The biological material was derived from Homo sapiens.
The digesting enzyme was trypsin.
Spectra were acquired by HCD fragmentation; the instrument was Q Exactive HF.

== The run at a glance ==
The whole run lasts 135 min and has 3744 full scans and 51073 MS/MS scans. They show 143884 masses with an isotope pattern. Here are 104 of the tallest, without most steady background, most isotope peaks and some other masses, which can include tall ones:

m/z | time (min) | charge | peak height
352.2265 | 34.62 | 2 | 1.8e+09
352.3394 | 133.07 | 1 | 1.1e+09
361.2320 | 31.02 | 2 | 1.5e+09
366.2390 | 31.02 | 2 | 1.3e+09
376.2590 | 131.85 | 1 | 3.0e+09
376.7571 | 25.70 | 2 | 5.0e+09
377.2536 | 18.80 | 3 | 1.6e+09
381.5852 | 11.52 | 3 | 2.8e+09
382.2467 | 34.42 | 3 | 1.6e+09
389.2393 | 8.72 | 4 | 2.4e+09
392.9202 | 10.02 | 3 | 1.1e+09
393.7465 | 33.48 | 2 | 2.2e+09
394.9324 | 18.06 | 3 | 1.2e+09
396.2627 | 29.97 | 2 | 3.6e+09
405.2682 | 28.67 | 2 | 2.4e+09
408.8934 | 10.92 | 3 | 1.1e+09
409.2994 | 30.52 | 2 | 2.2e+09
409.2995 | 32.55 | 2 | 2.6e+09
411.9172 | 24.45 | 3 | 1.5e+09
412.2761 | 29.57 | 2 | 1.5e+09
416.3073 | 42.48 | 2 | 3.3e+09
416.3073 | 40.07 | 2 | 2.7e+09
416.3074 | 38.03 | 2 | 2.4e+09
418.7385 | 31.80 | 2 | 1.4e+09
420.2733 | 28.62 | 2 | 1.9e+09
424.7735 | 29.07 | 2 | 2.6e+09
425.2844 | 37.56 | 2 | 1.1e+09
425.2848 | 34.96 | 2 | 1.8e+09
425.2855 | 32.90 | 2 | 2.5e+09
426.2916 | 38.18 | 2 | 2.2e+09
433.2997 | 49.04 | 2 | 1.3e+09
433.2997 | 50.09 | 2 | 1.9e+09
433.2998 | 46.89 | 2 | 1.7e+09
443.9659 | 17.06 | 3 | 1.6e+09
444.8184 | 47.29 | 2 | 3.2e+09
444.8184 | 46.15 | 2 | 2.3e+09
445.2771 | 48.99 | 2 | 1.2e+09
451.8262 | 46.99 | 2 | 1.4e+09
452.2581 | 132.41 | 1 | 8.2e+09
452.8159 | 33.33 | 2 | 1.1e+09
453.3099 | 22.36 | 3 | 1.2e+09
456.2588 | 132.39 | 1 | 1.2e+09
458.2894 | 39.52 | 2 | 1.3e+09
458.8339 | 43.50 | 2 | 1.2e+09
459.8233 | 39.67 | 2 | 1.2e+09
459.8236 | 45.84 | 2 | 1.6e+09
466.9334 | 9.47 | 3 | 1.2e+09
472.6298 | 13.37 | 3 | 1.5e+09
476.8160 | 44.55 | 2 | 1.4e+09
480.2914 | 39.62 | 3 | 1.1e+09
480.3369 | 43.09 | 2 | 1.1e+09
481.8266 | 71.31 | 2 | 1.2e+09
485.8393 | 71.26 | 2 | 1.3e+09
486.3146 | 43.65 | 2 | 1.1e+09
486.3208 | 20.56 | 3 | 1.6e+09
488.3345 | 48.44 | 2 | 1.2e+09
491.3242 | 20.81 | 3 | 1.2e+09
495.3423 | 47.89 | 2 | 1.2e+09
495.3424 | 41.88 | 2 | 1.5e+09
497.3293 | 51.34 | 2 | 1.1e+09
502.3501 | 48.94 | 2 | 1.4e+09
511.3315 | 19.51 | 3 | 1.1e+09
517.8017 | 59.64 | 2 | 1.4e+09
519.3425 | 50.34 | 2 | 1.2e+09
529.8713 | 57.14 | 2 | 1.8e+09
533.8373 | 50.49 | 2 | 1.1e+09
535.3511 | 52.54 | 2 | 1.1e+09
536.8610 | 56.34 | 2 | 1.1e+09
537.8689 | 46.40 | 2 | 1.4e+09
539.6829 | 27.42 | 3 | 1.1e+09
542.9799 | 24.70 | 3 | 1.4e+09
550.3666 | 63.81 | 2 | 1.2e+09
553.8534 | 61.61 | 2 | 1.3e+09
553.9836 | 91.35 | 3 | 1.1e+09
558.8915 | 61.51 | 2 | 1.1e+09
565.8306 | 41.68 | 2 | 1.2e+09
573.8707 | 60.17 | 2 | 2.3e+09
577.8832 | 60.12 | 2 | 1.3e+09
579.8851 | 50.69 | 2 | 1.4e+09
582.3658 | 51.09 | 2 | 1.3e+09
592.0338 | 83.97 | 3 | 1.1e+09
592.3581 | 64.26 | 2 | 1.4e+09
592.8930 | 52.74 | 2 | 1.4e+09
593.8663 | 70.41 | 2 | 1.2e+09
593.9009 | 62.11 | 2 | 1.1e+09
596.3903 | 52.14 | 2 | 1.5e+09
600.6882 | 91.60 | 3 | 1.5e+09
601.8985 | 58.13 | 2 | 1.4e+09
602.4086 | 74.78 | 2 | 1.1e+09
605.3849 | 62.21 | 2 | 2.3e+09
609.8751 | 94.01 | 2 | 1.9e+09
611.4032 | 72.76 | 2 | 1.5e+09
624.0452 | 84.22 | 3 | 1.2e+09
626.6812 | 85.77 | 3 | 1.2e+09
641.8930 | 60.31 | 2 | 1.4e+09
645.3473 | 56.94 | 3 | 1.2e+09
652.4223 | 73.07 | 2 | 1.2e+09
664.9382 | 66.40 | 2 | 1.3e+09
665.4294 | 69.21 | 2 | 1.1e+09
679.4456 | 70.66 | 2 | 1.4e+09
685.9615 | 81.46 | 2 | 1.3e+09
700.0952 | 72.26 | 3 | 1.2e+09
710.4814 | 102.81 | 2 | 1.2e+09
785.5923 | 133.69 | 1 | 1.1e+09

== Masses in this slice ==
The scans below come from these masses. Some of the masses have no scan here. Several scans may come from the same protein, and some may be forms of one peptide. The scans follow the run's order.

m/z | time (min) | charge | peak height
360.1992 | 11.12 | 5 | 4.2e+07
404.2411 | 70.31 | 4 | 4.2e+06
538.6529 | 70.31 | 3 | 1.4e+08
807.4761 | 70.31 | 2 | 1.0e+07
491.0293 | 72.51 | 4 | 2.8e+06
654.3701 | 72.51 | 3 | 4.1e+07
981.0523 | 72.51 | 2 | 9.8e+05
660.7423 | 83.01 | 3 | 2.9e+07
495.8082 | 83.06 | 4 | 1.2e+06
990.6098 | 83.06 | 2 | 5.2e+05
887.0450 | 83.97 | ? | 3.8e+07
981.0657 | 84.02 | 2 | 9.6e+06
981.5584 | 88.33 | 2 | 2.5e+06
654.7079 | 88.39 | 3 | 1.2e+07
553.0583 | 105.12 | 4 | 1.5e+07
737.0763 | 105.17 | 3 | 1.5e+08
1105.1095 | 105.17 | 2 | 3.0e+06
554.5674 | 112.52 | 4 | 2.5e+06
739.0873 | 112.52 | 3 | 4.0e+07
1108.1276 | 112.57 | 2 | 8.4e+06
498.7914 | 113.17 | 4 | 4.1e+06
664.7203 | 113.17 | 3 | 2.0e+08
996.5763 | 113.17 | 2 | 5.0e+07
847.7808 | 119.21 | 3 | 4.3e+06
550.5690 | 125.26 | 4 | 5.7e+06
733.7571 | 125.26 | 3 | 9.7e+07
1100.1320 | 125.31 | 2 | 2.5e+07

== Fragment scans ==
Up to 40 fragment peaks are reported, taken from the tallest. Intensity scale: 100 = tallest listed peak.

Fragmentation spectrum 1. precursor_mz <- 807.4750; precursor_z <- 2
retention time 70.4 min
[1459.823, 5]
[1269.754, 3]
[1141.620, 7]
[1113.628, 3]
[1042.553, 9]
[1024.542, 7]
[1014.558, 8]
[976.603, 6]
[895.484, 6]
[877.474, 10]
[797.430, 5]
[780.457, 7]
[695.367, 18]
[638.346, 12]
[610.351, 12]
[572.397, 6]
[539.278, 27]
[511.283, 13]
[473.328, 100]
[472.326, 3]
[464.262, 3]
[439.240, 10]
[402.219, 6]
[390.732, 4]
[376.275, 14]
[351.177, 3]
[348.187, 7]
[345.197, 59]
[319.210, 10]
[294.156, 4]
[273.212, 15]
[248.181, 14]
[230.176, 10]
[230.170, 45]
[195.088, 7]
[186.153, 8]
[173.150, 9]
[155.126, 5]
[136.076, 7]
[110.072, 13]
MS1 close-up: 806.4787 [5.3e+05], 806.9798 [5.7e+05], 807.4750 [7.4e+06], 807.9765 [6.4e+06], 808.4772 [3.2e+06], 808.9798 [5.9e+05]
Ions assigned:
| m/z | ion |
|---|---|
| 110.072 | imm H |
| 195.088 | GH internal |
| 230.170 | tag ion |
| 294.156 | GHV internal |
| 345.197 | b1 |
| 348.187 | b5²⁺ |
| 351.177 | GHVG internal |
| 376.275 | y1 |
| 402.219 | b2 |
| 439.240 | b7-H2O²⁺ |
| 473.328 | y2 |
| 511.283 | a3 |
| 539.278 | b3 |
| 572.397 | y3 |
| 610.351 | a4 |
| 638.346 | b4 |
| 695.367 | b5 |
| 877.474 | b7-H2O |
| 895.484 | b7 |
| 976.603 | y7 |
| 1014.558 | a8 |
| 1024.542 | b8-H2O |
| 1042.553 | b8 |
| 1113.628 | a9 |
| 1141.620 | b9 |
| 1269.754 | y10 |
Likeliest peptide: [+229.1629]-N[+0.9840]GHVGISFVPK[+229.1629] - very strong
Protein: Filamin-A (FLNA, P21333)

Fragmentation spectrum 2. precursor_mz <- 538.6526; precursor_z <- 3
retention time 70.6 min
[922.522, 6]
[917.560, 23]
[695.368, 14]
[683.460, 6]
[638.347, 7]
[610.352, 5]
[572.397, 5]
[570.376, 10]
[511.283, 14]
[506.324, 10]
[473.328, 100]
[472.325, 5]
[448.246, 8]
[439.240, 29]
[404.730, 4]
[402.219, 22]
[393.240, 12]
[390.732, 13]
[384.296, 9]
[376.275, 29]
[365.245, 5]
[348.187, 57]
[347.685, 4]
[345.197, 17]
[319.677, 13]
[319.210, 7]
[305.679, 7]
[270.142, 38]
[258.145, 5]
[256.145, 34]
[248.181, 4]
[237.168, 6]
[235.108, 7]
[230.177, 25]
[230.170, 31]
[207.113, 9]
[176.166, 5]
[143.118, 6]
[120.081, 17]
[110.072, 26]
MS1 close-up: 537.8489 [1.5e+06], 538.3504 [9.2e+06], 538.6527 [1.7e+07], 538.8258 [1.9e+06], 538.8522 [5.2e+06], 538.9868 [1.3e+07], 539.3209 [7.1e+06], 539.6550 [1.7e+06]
Same neutral mass as scan 1, at another charge and at about the same time. Recurring here: that scan's b1, b2, b4, b5, b5²⁺, y1, y2 and y3.
Ions assigned:
| m/z | ion |
|---|---|
| 110.072 | imm H |
| 120.081 | imm F |
| 207.113 | SF-CO internal |
| 230.170 | tag ion |
| 235.108 | SF internal |
| 237.168 | y2²⁺ |
| 258.145 | GIS internal |
| 270.142 | b3²⁺ |
| 319.677 | b4²⁺ |
| 345.197 | b1 |
| 348.187 | b5²⁺ |
| 376.275 | y1 |
| 402.219 | b2 |
| 404.730 | b6²⁺ |
| 439.240 | b7-H2O²⁺ |
| 448.246 | b7²⁺ |
| 473.328 | y2 |
| 511.283 | a3 |
| 572.397 | y3 |
| 610.352 | a4 |
| 638.347 | b4 |
| 695.368 | b5 |
Likeliest peptide: [+229.1629]-N[+0.9840]GHVGISFVPK[+229.1629] - very strong
Protein: Filamin-A (FLNA, P21333)

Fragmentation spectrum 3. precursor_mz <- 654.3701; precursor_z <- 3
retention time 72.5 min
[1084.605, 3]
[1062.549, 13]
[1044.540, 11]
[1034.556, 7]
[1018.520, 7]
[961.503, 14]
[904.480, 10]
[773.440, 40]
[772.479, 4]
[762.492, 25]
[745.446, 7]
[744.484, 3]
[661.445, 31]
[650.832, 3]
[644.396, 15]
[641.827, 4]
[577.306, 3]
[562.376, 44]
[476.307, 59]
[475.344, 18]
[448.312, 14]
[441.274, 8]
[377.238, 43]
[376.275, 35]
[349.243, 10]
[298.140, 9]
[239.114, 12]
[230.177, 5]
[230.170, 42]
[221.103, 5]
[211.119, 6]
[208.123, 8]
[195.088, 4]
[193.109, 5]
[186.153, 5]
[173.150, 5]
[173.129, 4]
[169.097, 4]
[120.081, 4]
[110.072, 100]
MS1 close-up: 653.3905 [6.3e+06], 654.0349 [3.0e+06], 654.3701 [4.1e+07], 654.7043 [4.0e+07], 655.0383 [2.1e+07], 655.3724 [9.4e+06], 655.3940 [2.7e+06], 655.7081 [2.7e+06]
Ions assigned:
| m/z | ion |
|---|---|
| 110.072 | imm H |
| 120.081 | imm F |
| 169.097 | PA internal |
| 211.119 | TH-CO internal |
| 221.103 | TH-H2O internal |
| 230.170 | tag ion |
| 239.114 | TH internal |
| 298.140 | PAE internal |
| 349.243 | a1 |
| 376.275 | y1 |
| 377.238 | b1 |
| 441.274 | y6-H2O²⁺ |
| 448.312 | a2 |
| 475.344 | y2 |
| 476.307 | b2 |
| 562.376 | y3 |
| 641.827 | b10-H2O²⁺ |
| 644.396 | b4 |
| 650.832 | b10²⁺ |
| 661.445 | y4 |
| 744.484 | y5-H2O |
| 745.446 | a5 |
| 762.492 | y5 |
| 773.440 | b5 |
| 904.480 | b6 |
| 961.503 | b7 |
| 1034.556 | a8 |
| 1044.540 | b8-H2O |
| 1062.549 | b8 |
Likeliest peptide: [+229.1629]-FVPAEMGTHTVSVK[+229.1629] - very strong
Protein: Filamin-A (FLNA, P21333)

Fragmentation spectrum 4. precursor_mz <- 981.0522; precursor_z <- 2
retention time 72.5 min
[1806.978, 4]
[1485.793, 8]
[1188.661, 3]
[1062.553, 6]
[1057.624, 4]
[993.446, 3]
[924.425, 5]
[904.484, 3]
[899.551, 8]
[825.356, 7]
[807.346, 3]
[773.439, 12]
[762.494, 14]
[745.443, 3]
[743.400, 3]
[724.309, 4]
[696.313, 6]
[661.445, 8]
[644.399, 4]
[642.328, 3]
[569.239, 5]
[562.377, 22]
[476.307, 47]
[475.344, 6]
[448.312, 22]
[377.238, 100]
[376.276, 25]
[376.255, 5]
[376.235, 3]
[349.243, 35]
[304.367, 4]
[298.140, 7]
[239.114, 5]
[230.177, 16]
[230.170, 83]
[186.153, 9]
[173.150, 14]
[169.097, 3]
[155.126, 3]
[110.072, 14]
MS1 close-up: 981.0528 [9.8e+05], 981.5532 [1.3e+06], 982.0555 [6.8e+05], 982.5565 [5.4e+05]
Same neutral mass as scan 3, in a different charge state and at about the same time. Shared peaks include that scan's b5, b6, b8, y1, y2, y3, y4 and y5.
Ions assigned:
| m/z | ion |
|---|---|
| 110.072 | imm H |
| 169.097 | PA internal |
| 230.170 | tag ion |
| 239.114 | TH internal |
| 298.140 | PAE internal |
| 349.243 | a1 |
| 376.276 | y1 |
| 377.238 | b1 |
| 448.312 | a2 |
| 475.344 | y2 |
| 476.307 | b2 |
| 562.377 | y3 |
| 644.399 | b4 |
| 661.445 | y4 |
| 743.400 | y12²⁺ |
| 745.443 | a5 |
| 762.494 | y5 |
| 773.439 | b5 |
| 899.551 | y6 |
| 904.484 | b6 |
| 1057.624 | y8 |
| 1062.553 | b8 |
| 1188.661 | y9 |
| 1485.793 | y12 |
Likeliest peptide: [+229.1629]-FVPAEMGTHTVSVK[+229.1629] - very strong
Protein: Filamin-A (FLNA, P21333)

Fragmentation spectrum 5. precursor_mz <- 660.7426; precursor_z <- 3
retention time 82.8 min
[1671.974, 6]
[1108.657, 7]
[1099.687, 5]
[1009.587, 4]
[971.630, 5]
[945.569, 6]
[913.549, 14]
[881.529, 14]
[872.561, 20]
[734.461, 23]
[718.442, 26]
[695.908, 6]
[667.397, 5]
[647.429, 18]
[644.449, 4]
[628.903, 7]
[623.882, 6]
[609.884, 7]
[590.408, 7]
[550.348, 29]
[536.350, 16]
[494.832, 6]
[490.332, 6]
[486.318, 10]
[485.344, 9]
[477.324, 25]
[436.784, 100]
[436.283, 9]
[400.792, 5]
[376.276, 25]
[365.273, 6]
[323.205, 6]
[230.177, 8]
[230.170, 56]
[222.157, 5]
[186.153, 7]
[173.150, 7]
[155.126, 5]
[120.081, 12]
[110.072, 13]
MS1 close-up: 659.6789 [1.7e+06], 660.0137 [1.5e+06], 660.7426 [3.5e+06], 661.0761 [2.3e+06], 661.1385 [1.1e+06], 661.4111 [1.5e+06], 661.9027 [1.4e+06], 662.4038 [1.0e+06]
Ions assigned:
| m/z | ion |
|---|---|
| 120.081 | imm F |
| 230.170 | tag ion |
| 376.276 | y1 |
| 436.784 | b4²⁺ |
| 477.324 | y2 |
| 486.318 | b5²⁺ |
| 550.348 | b6²⁺ |
| 590.408 | y3 |
| 623.882 | b7²⁺ |
| 644.449 | b2 |
| 647.429 | y4 |
| 667.397 | b8²⁺ |
| 695.908 | b9²⁺ |
| 734.461 | y5 |
| 872.561 | b4 |
| 881.529 | y6 |
| 971.630 | b5 |
| 1009.587 | y7 |
| 1099.687 | b6 |
| 1108.657 | y8 |
Likeliest peptide: [+229.1629]-GK[+229.1629]LDVQFSGLTK[+229.1629] - very strong
Protein: Filamin-A (FLNA, P21333)

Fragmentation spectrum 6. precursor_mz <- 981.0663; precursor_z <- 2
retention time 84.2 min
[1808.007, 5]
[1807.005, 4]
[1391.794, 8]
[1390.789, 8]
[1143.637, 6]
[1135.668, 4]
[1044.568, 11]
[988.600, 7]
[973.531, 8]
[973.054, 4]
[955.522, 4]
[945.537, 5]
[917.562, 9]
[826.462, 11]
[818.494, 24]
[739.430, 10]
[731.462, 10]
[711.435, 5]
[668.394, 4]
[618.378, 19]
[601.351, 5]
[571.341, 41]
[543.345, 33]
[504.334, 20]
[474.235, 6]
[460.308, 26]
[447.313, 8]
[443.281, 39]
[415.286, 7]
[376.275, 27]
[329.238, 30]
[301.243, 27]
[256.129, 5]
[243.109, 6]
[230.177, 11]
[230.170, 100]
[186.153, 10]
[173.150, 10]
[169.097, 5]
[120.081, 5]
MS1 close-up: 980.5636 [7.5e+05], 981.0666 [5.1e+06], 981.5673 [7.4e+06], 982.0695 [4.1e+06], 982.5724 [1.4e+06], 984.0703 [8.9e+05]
Ions assigned:
| m/z | ion |
|---|---|
| 120.081 | imm F |
| 169.097 | PA internal |
| 230.170 | tag ion |
| 243.109 | NQ internal |
| 256.129 | PAS internal |
| 301.243 | a1 |
| 329.238 | b1 |
| 376.275 | y1 |
| 415.286 | a2 |
| 443.281 | b2 |
| 447.313 | y2 |
| 474.235 | PASFA internal |
| 504.334 | y3 |
| 543.345 | a3 |
| 571.341 | b3 |
| 601.351 | y4-NH3 |
| 618.378 | y4 |
| 668.394 | b4 |
| 711.435 | a5 |
| 731.462 | y5 |
| 739.430 | b5 |
| 818.494 | y6 |
| 826.462 | b6 |
| 917.562 | y7 |
| 945.537 | a7 |
| 955.522 | b7-H2O |
| 973.531 | b7 |
| 988.600 | y8 |
| 1044.568 | b8 |
| 1135.668 | y9 |
| 1143.637 | b9 |
| 1390.789 | y12 |
| 1391.794 | y12 13C |
Likeliest peptide: [+229.1629]-VNQPASFAVSLNGAK[+229.1629] - very strong
Protein: Filamin-A (FLNA, P21333)

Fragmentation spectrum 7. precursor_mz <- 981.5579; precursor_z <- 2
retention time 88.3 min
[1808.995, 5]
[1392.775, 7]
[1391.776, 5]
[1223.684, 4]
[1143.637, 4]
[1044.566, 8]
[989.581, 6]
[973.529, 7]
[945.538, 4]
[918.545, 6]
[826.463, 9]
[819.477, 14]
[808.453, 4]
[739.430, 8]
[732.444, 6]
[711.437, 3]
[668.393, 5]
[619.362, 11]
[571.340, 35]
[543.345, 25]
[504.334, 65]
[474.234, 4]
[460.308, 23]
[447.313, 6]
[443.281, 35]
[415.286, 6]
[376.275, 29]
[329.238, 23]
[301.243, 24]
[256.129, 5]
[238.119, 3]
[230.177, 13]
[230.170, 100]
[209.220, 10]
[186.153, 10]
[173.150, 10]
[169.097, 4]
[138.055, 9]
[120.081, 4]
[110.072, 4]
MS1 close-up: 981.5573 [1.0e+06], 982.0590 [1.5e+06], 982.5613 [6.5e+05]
Against scan 6, this peptide measures about 0.98 Da heavier. Shared peaks include scan 6's b5, b6, b7, b8, b9, y1, y2 and y3. Moved by the same mass: scan 6's y4 to 619.362, y5 to 732.444, y6 to 819.477, y7 to 918.545, y8 to 989.581.
Ions assigned:
| m/z | ion |
|---|---|
| 120.081 | imm F |
| 169.097 | PA internal |
| 230.170 | tag ion |
| 238.119 | PAS-H2O internal |
| 256.129 | PAS internal |
| 301.243 | a1 |
| 329.238 | b1 |
| 376.275 | y1 |
| 415.286 | a2 |
| 443.281 | b2 |
| 447.313 | y2 |
| 474.234 | PASFA internal |
| 504.334 | y3 |
| 543.345 | a3 |
| 571.340 | b3 |
| 619.362 | y4 |
| 668.393 | b4 |
| 711.437 | a5 |
| 732.444 | y5 |
| 739.430 | b5 |
| 808.453 | b6-H2O |
| 819.477 | y6 |
| 826.463 | b6 |
| 918.545 | y7 |
| 945.538 | a7 |
| 973.529 | b7 |
| 989.581 | y8 |
| 1044.566 | b8 |
| 1143.637 | b9 |
| 1223.684 | y10 |
| 1391.776 | y12 |
| 1392.775 | y12 13C |
Likeliest peptide: [+229.1629]-VNQPASFAVSLN[+0.9840]GAK[+229.1629] - very strong
Protein: Filamin-A (FLNA, P21333)

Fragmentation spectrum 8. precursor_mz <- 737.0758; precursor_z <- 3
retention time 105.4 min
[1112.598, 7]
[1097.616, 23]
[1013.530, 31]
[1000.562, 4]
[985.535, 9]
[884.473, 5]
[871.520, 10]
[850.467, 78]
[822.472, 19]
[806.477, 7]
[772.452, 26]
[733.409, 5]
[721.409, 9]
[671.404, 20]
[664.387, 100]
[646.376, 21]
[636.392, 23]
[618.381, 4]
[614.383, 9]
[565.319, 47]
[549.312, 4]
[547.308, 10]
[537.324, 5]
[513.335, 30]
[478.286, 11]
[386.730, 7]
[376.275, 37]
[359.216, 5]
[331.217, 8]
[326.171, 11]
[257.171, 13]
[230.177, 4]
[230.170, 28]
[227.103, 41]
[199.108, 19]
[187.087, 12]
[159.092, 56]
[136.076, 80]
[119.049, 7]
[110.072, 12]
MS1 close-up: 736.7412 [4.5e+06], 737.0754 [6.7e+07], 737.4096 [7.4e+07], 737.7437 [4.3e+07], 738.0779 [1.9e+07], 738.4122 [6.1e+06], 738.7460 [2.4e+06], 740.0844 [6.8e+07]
Ions assigned:
| m/z | ion |
|---|---|
| 110.072 | imm H |
| 136.076 | imm Y |
| 159.092 | imm W |
| 199.108 | PE-CO internal |
| 227.103 | PE internal |
| 230.170 | tag ion |
| 257.171 | y2²⁺ |
| 326.171 | VPE internal |
| 331.217 | b1 |
| 376.275 | y1 |
| 386.730 | y5²⁺ |
| 478.286 | b2 |
| 513.335 | y2 |
| 537.324 | a3 |
| 547.308 | b3-H2O |
| 549.312 | y8²⁺ |
| 565.319 | b3 |
| 614.383 | y3 |
| 636.392 | a4 |
| 646.376 | b4-H2O |
| 664.387 | b4 |
| 671.404 | y4 |
| 772.452 | y5 |
| 822.472 | a5 |
| 850.467 | b5 |
| 871.520 | y6 |
| 985.535 | a6 |
| 1000.562 | y7 |
| 1013.530 | b6 |
| 1097.616 | y8 |
| 1112.598 | b7 |
Likeliest peptide: [+229.1629]-TFSVWYVPEVTGTHK[+229.1629] - very strong
Protein: Filamin-A (FLNA, P21333)

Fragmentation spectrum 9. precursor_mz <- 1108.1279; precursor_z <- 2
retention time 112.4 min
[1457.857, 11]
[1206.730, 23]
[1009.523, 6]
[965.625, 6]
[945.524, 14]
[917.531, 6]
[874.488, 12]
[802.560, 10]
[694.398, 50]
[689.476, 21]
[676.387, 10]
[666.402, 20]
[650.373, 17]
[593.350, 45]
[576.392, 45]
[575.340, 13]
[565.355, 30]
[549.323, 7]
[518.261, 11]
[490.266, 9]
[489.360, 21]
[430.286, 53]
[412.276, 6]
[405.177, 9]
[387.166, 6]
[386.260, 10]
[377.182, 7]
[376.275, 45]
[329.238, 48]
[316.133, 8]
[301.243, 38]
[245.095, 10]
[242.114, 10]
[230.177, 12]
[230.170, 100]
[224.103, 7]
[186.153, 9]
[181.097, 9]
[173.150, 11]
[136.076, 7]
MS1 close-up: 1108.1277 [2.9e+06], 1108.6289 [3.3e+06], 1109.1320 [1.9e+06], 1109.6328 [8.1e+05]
Ions assigned:
| m/z | ion |
|---|---|
| 136.076 | imm Y |
| 224.103 | PGS-H2O internal |
| 230.170 | tag ion |
| 242.114 | PGS internal |
| 245.095 | PM[+15.9949] internal |
| 301.243 | a1 |
| 316.133 | PM[+15.9949]A internal |
| 329.238 | b1 |
| 376.275 | y1 |
| 405.177 | PGSY internal |
| 412.276 | b2-H2O |
| 430.286 | b2 |
| 489.360 | y2 |
| 518.261 | PGSYL internal |
| 565.355 | a3 |
| 575.340 | b3-H2O |
| 576.392 | y3 |
| 593.350 | b3 |
| 666.402 | a4 |
| 676.387 | b4-H2O |
| 689.476 | y4 |
| 694.398 | b4 |
| 802.560 | y5 |
| 874.488 | b6-CH4SO |
| 945.524 | b7-CH4SO |
| 965.625 | y6 |
| 1009.523 | b7 |
| 1206.730 | y9 |
| 1457.857 | y12-CH4SO |
Likeliest peptide: [+229.1629]-VTYTPM[+15.9949]APGSYLISIK[+229.1629] - very strong
Protein: Filamin-A (FLNA, P21333)

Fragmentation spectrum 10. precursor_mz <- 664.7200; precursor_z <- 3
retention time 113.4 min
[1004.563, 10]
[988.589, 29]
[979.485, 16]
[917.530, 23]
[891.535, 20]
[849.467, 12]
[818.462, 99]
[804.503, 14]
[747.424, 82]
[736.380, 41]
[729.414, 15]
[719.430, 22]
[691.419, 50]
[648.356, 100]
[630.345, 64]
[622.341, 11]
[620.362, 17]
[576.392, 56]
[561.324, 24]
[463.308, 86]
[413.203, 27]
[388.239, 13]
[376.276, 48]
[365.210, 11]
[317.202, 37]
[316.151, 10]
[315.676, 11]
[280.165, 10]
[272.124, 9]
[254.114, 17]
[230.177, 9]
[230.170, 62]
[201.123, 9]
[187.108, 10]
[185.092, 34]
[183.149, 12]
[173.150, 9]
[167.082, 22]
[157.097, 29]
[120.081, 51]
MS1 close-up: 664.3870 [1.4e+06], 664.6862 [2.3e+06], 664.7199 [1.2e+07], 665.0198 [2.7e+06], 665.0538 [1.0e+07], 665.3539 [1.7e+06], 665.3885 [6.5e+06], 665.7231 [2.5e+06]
Ions assigned:
| m/z | ion |
|---|---|
| 120.081 | imm F |
| 157.097 | SP-CO internal |
| 167.082 | SP-H2O internal |
| 185.092 | SP internal |
| 187.108 | SV internal |
| 201.123 | SL internal |
| 230.170 | tag ion |
| 254.114 | SPS-H2O internal |
| 272.124 | SPS internal |
| 316.151 | SLD internal |
| 317.202 | b1 |
| 376.276 | y1 |
| 413.203 | PSLD internal |
| 463.308 | y2 |
| 561.324 | b3 |
| 576.392 | y3 |
| 620.362 | a4 |
| 630.345 | b4-H2O |
| 648.356 | b4 |
| 691.419 | y4 |
| 719.430 | a5 |
| 729.414 | b5-H2O |
| 747.424 | b5 |
| 804.503 | y5 |
| 818.462 | b6 |
| 891.535 | y6 |
| 917.530 | b7 |
| 988.589 | y7 |
| 1004.563 | b8 |
Likeliest peptide: [+229.1629]-SPFSVAVSPSLDLSK[+229.1629] - very strong
Protein: Filamin-A (FLNA, P21333)

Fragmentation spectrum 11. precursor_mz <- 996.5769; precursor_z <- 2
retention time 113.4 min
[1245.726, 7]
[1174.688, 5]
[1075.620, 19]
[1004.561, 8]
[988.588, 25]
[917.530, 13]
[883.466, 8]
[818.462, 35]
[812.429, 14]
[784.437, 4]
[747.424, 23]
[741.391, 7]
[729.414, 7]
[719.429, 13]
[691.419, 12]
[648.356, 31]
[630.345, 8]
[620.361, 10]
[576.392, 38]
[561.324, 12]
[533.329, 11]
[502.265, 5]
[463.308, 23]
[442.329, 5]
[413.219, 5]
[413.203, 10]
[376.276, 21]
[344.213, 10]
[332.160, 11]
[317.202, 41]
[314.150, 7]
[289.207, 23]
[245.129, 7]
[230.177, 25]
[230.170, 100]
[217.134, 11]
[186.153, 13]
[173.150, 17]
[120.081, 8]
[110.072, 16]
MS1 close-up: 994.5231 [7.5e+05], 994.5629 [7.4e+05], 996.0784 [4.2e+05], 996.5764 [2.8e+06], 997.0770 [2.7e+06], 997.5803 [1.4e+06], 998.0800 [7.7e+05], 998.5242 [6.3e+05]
Same neutral mass as scan 10, at another charge and at about the same time. The peaks in common include that scan's b6, b7, b8, y1, y2, y3, y4 and y7.
Ions assigned:
| m/z | ion |
|---|---|
| 120.081 | imm F |
| 217.134 | PF-CO internal |
| 230.170 | tag ion |
| 245.129 | PF internal |
| 289.207 | a1 |
| 314.150 | PFS-H2O internal |
| 317.202 | b1 |
| 332.160 | PFS internal |
| 376.276 | y1 |
| 413.203 | PSLD internal |
| 463.308 | y2 |
| 502.265 | PFSVA internal |
| 533.329 | a3 |
| 561.324 | b3 |
| 576.392 | y3 |
| 620.361 | a4 |
| 630.345 | b4-H2O |
| 648.356 | b4 |
| 691.419 | y4 |
| 719.429 | a5 |
| 729.414 | b5-H2O |
| 747.424 | b5 |
| 818.462 | b6 |
| 917.530 | b7 |
| 988.588 | y7 |
| 1004.561 | b8 |
| 1075.620 | y8 |
| 1174.688 | y9 |
| 1245.726 | y10 |
Likeliest peptide: [+229.1629]-SPFSVAVSPSLDLSK[+229.1629] - very strong
Protein: Filamin-A (FLNA, P21333)

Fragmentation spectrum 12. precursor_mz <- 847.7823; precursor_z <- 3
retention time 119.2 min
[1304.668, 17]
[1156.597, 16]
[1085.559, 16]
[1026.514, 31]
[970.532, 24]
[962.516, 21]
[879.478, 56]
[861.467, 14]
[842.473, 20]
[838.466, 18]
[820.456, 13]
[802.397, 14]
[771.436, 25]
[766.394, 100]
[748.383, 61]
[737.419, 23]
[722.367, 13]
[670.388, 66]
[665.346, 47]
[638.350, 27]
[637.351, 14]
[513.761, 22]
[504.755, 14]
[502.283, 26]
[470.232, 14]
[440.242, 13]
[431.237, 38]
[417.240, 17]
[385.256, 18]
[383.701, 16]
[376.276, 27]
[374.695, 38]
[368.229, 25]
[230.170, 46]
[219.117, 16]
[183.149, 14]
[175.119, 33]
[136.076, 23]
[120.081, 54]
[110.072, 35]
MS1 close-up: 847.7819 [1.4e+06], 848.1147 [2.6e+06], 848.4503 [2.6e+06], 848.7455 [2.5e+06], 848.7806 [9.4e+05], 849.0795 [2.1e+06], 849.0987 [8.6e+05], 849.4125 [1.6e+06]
Ions assigned:
| m/z | ion |
|---|---|
| 120.081 | imm F |
| 136.076 | imm Y |
| 175.119 | y1 |
| 230.170 | tag ion |
| 368.229 | y3-NH3 |
| 385.256 | y3 |
| 502.283 | b4 |
| 637.351 | a5 |
| 665.346 | b5 |
| 670.388 | y6 |
| 748.383 | b6-H2O |
| 766.394 | b6 |
| 771.436 | y7 |
| 842.473 | y8 |
| 861.467 | b7-H2O |
| 879.478 | b7 |
| 962.516 | b8-CH4SO |
| 970.532 | y9 |
| 1026.514 | b8 |
| 1085.559 | y10 |
| 1156.597 | y11 |
Likeliest peptide: [+229.1629]-GAGSYTIM[+15.9949]VLFADQATPTSPIR - very strong
Protein: Filamin-A (FLNA, P21333)

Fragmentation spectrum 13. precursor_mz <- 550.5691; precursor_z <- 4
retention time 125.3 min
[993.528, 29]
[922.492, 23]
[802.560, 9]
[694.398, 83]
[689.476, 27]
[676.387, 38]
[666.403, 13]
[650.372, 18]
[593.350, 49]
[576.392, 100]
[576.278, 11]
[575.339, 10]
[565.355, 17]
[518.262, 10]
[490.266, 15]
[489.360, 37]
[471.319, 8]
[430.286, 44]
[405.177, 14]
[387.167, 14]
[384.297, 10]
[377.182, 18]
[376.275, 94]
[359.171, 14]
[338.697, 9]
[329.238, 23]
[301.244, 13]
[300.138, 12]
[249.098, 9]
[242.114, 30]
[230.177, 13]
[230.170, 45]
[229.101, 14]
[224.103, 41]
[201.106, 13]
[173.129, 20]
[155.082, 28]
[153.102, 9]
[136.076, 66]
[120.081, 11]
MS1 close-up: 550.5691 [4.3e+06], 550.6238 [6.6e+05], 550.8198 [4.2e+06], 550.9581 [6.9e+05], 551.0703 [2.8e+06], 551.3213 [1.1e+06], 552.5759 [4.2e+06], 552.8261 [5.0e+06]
Against scan 9, the neutral mass is about 15.99 Da lighter. The peaks in common include that scan's b2, b3, b4, y1, y2, y3, y4 and y5. Moved by the same mass: that scan's b7 to 993.528.
Ions assigned:
| m/z | ion |
|---|---|
| 136.076 | imm Y |
| 155.082 | PG internal |
| 201.106 | PM-CO internal |
| 224.103 | PGS-H2O internal |
| 229.101 | PM internal |
| 230.170 | tag ion |
| 242.114 | PGS internal |
| 300.138 | PMA internal |
| 301.244 | a1 |
| 329.238 | b1 |
| 376.275 | y1 |
| 405.177 | PGSY internal |
| 430.286 | b2 |
| 489.360 | y2 |
| 518.262 | PGSYL internal |
| 565.355 | a3 |
| 575.339 | b3-H2O |
| 576.392 | y3 |
| 593.350 | b3 |
| 666.403 | a4 |
| 676.387 | b4-H2O |
| 689.476 | y4 |
| 694.398 | b4 |
| 802.560 | y5 |
| 922.492 | b6 |
| 993.528 | b7 |
Likeliest peptide: [+229.1629]-VTYTPMAPGSYLISIK[+229.1629] - very strong
Protein: Filamin-A (FLNA, P21333)

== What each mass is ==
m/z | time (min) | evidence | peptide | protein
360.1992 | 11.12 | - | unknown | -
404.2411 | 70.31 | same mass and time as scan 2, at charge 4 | [+229.1629]-N[+0.9840]GHVGISFVPK[+229.1629] | FLNA
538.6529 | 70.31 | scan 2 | [+229.1629]-N[+0.9840]GHVGISFVPK[+229.1629] | FLNA
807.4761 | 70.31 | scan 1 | [+229.1629]-N[+0.9840]GHVGISFVPK[+229.1629] | FLNA
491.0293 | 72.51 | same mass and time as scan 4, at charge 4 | [+229.1629]-FVPAEMGTHTVSVK[+229.1629] | FLNA
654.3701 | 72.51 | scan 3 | [+229.1629]-FVPAEMGTHTVSVK[+229.1629] | FLNA
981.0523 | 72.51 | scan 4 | [+229.1629]-FVPAEMGTHTVSVK[+229.1629] | FLNA
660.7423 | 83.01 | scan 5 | [+229.1629]-GK[+229.1629]LDVQFSGLTK[+229.1629] | FLNA
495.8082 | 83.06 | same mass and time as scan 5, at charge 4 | [+229.1629]-GK[+229.1629]LDVQFSGLTK[+229.1629] | FLNA
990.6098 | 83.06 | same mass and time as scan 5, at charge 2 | [+229.1629]-GK[+229.1629]LDVQFSGLTK[+229.1629] | FLNA
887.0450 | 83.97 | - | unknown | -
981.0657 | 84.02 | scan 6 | [+229.1629]-VNQPASFAVSLNGAK[+229.1629] | FLNA
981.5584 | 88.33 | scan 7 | [+229.1629]-VNQPASFAVSLN[+0.9840]GAK[+229.1629] | FLNA
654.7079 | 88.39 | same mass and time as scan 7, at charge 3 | [+229.1629]-VNQPASFAVSLN[+0.9840]GAK[+229.1629] | FLNA
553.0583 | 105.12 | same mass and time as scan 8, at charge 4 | [+229.1629]-TFSVWYVPEVTGTHK[+229.1629] | FLNA
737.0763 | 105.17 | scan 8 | [+229.1629]-TFSVWYVPEVTGTHK[+229.1629] | FLNA
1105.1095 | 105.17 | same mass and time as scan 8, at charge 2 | [+229.1629]-TFSVWYVPEVTGTHK[+229.1629] | FLNA
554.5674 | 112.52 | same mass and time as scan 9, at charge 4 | [+229.1629]-VTYTPM[+15.9949]APGSYLISIK[+229.1629] | FLNA
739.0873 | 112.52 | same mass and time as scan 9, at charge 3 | [+229.1629]-VTYTPM[+15.9949]APGSYLISIK[+229.1629] | FLNA
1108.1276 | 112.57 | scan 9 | [+229.1629]-VTYTPM[+15.9949]APGSYLISIK[+229.1629] | FLNA
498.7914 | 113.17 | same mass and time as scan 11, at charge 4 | [+229.1629]-SPFSVAVSPSLDLSK[+229.1629] | FLNA
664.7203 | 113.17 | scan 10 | [+229.1629]-SPFSVAVSPSLDLSK[+229.1629] | FLNA
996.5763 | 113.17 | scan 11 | [+229.1629]-SPFSVAVSPSLDLSK[+229.1629] | FLNA
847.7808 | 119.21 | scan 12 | [+229.1629]-GAGSYTIM[+15.9949]VLFADQATPTSPIR | FLNA
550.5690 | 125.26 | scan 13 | [+229.1629]-VTYTPMAPGSYLISIK[+229.1629] | FLNA
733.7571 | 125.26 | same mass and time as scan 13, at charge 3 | [+229.1629]-VTYTPMAPGSYLISIK[+229.1629] | FLNA
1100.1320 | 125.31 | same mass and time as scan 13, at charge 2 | [+229.1629]-VTYTPMAPGSYLISIK[+229.1629] | FLNA

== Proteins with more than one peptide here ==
- Scans 1, 2, 3, 4, 5, 6, 7, 8, 9, 10, 11, 12 and 13: 8 peptides of Filamin-A (FLNA, P21333). These scans cover residues 341-355, 842-863, 905-916, 959-973, 2004-2014, 2202-2215, 2347-2361 and 2485-2500 of its 2647 residues.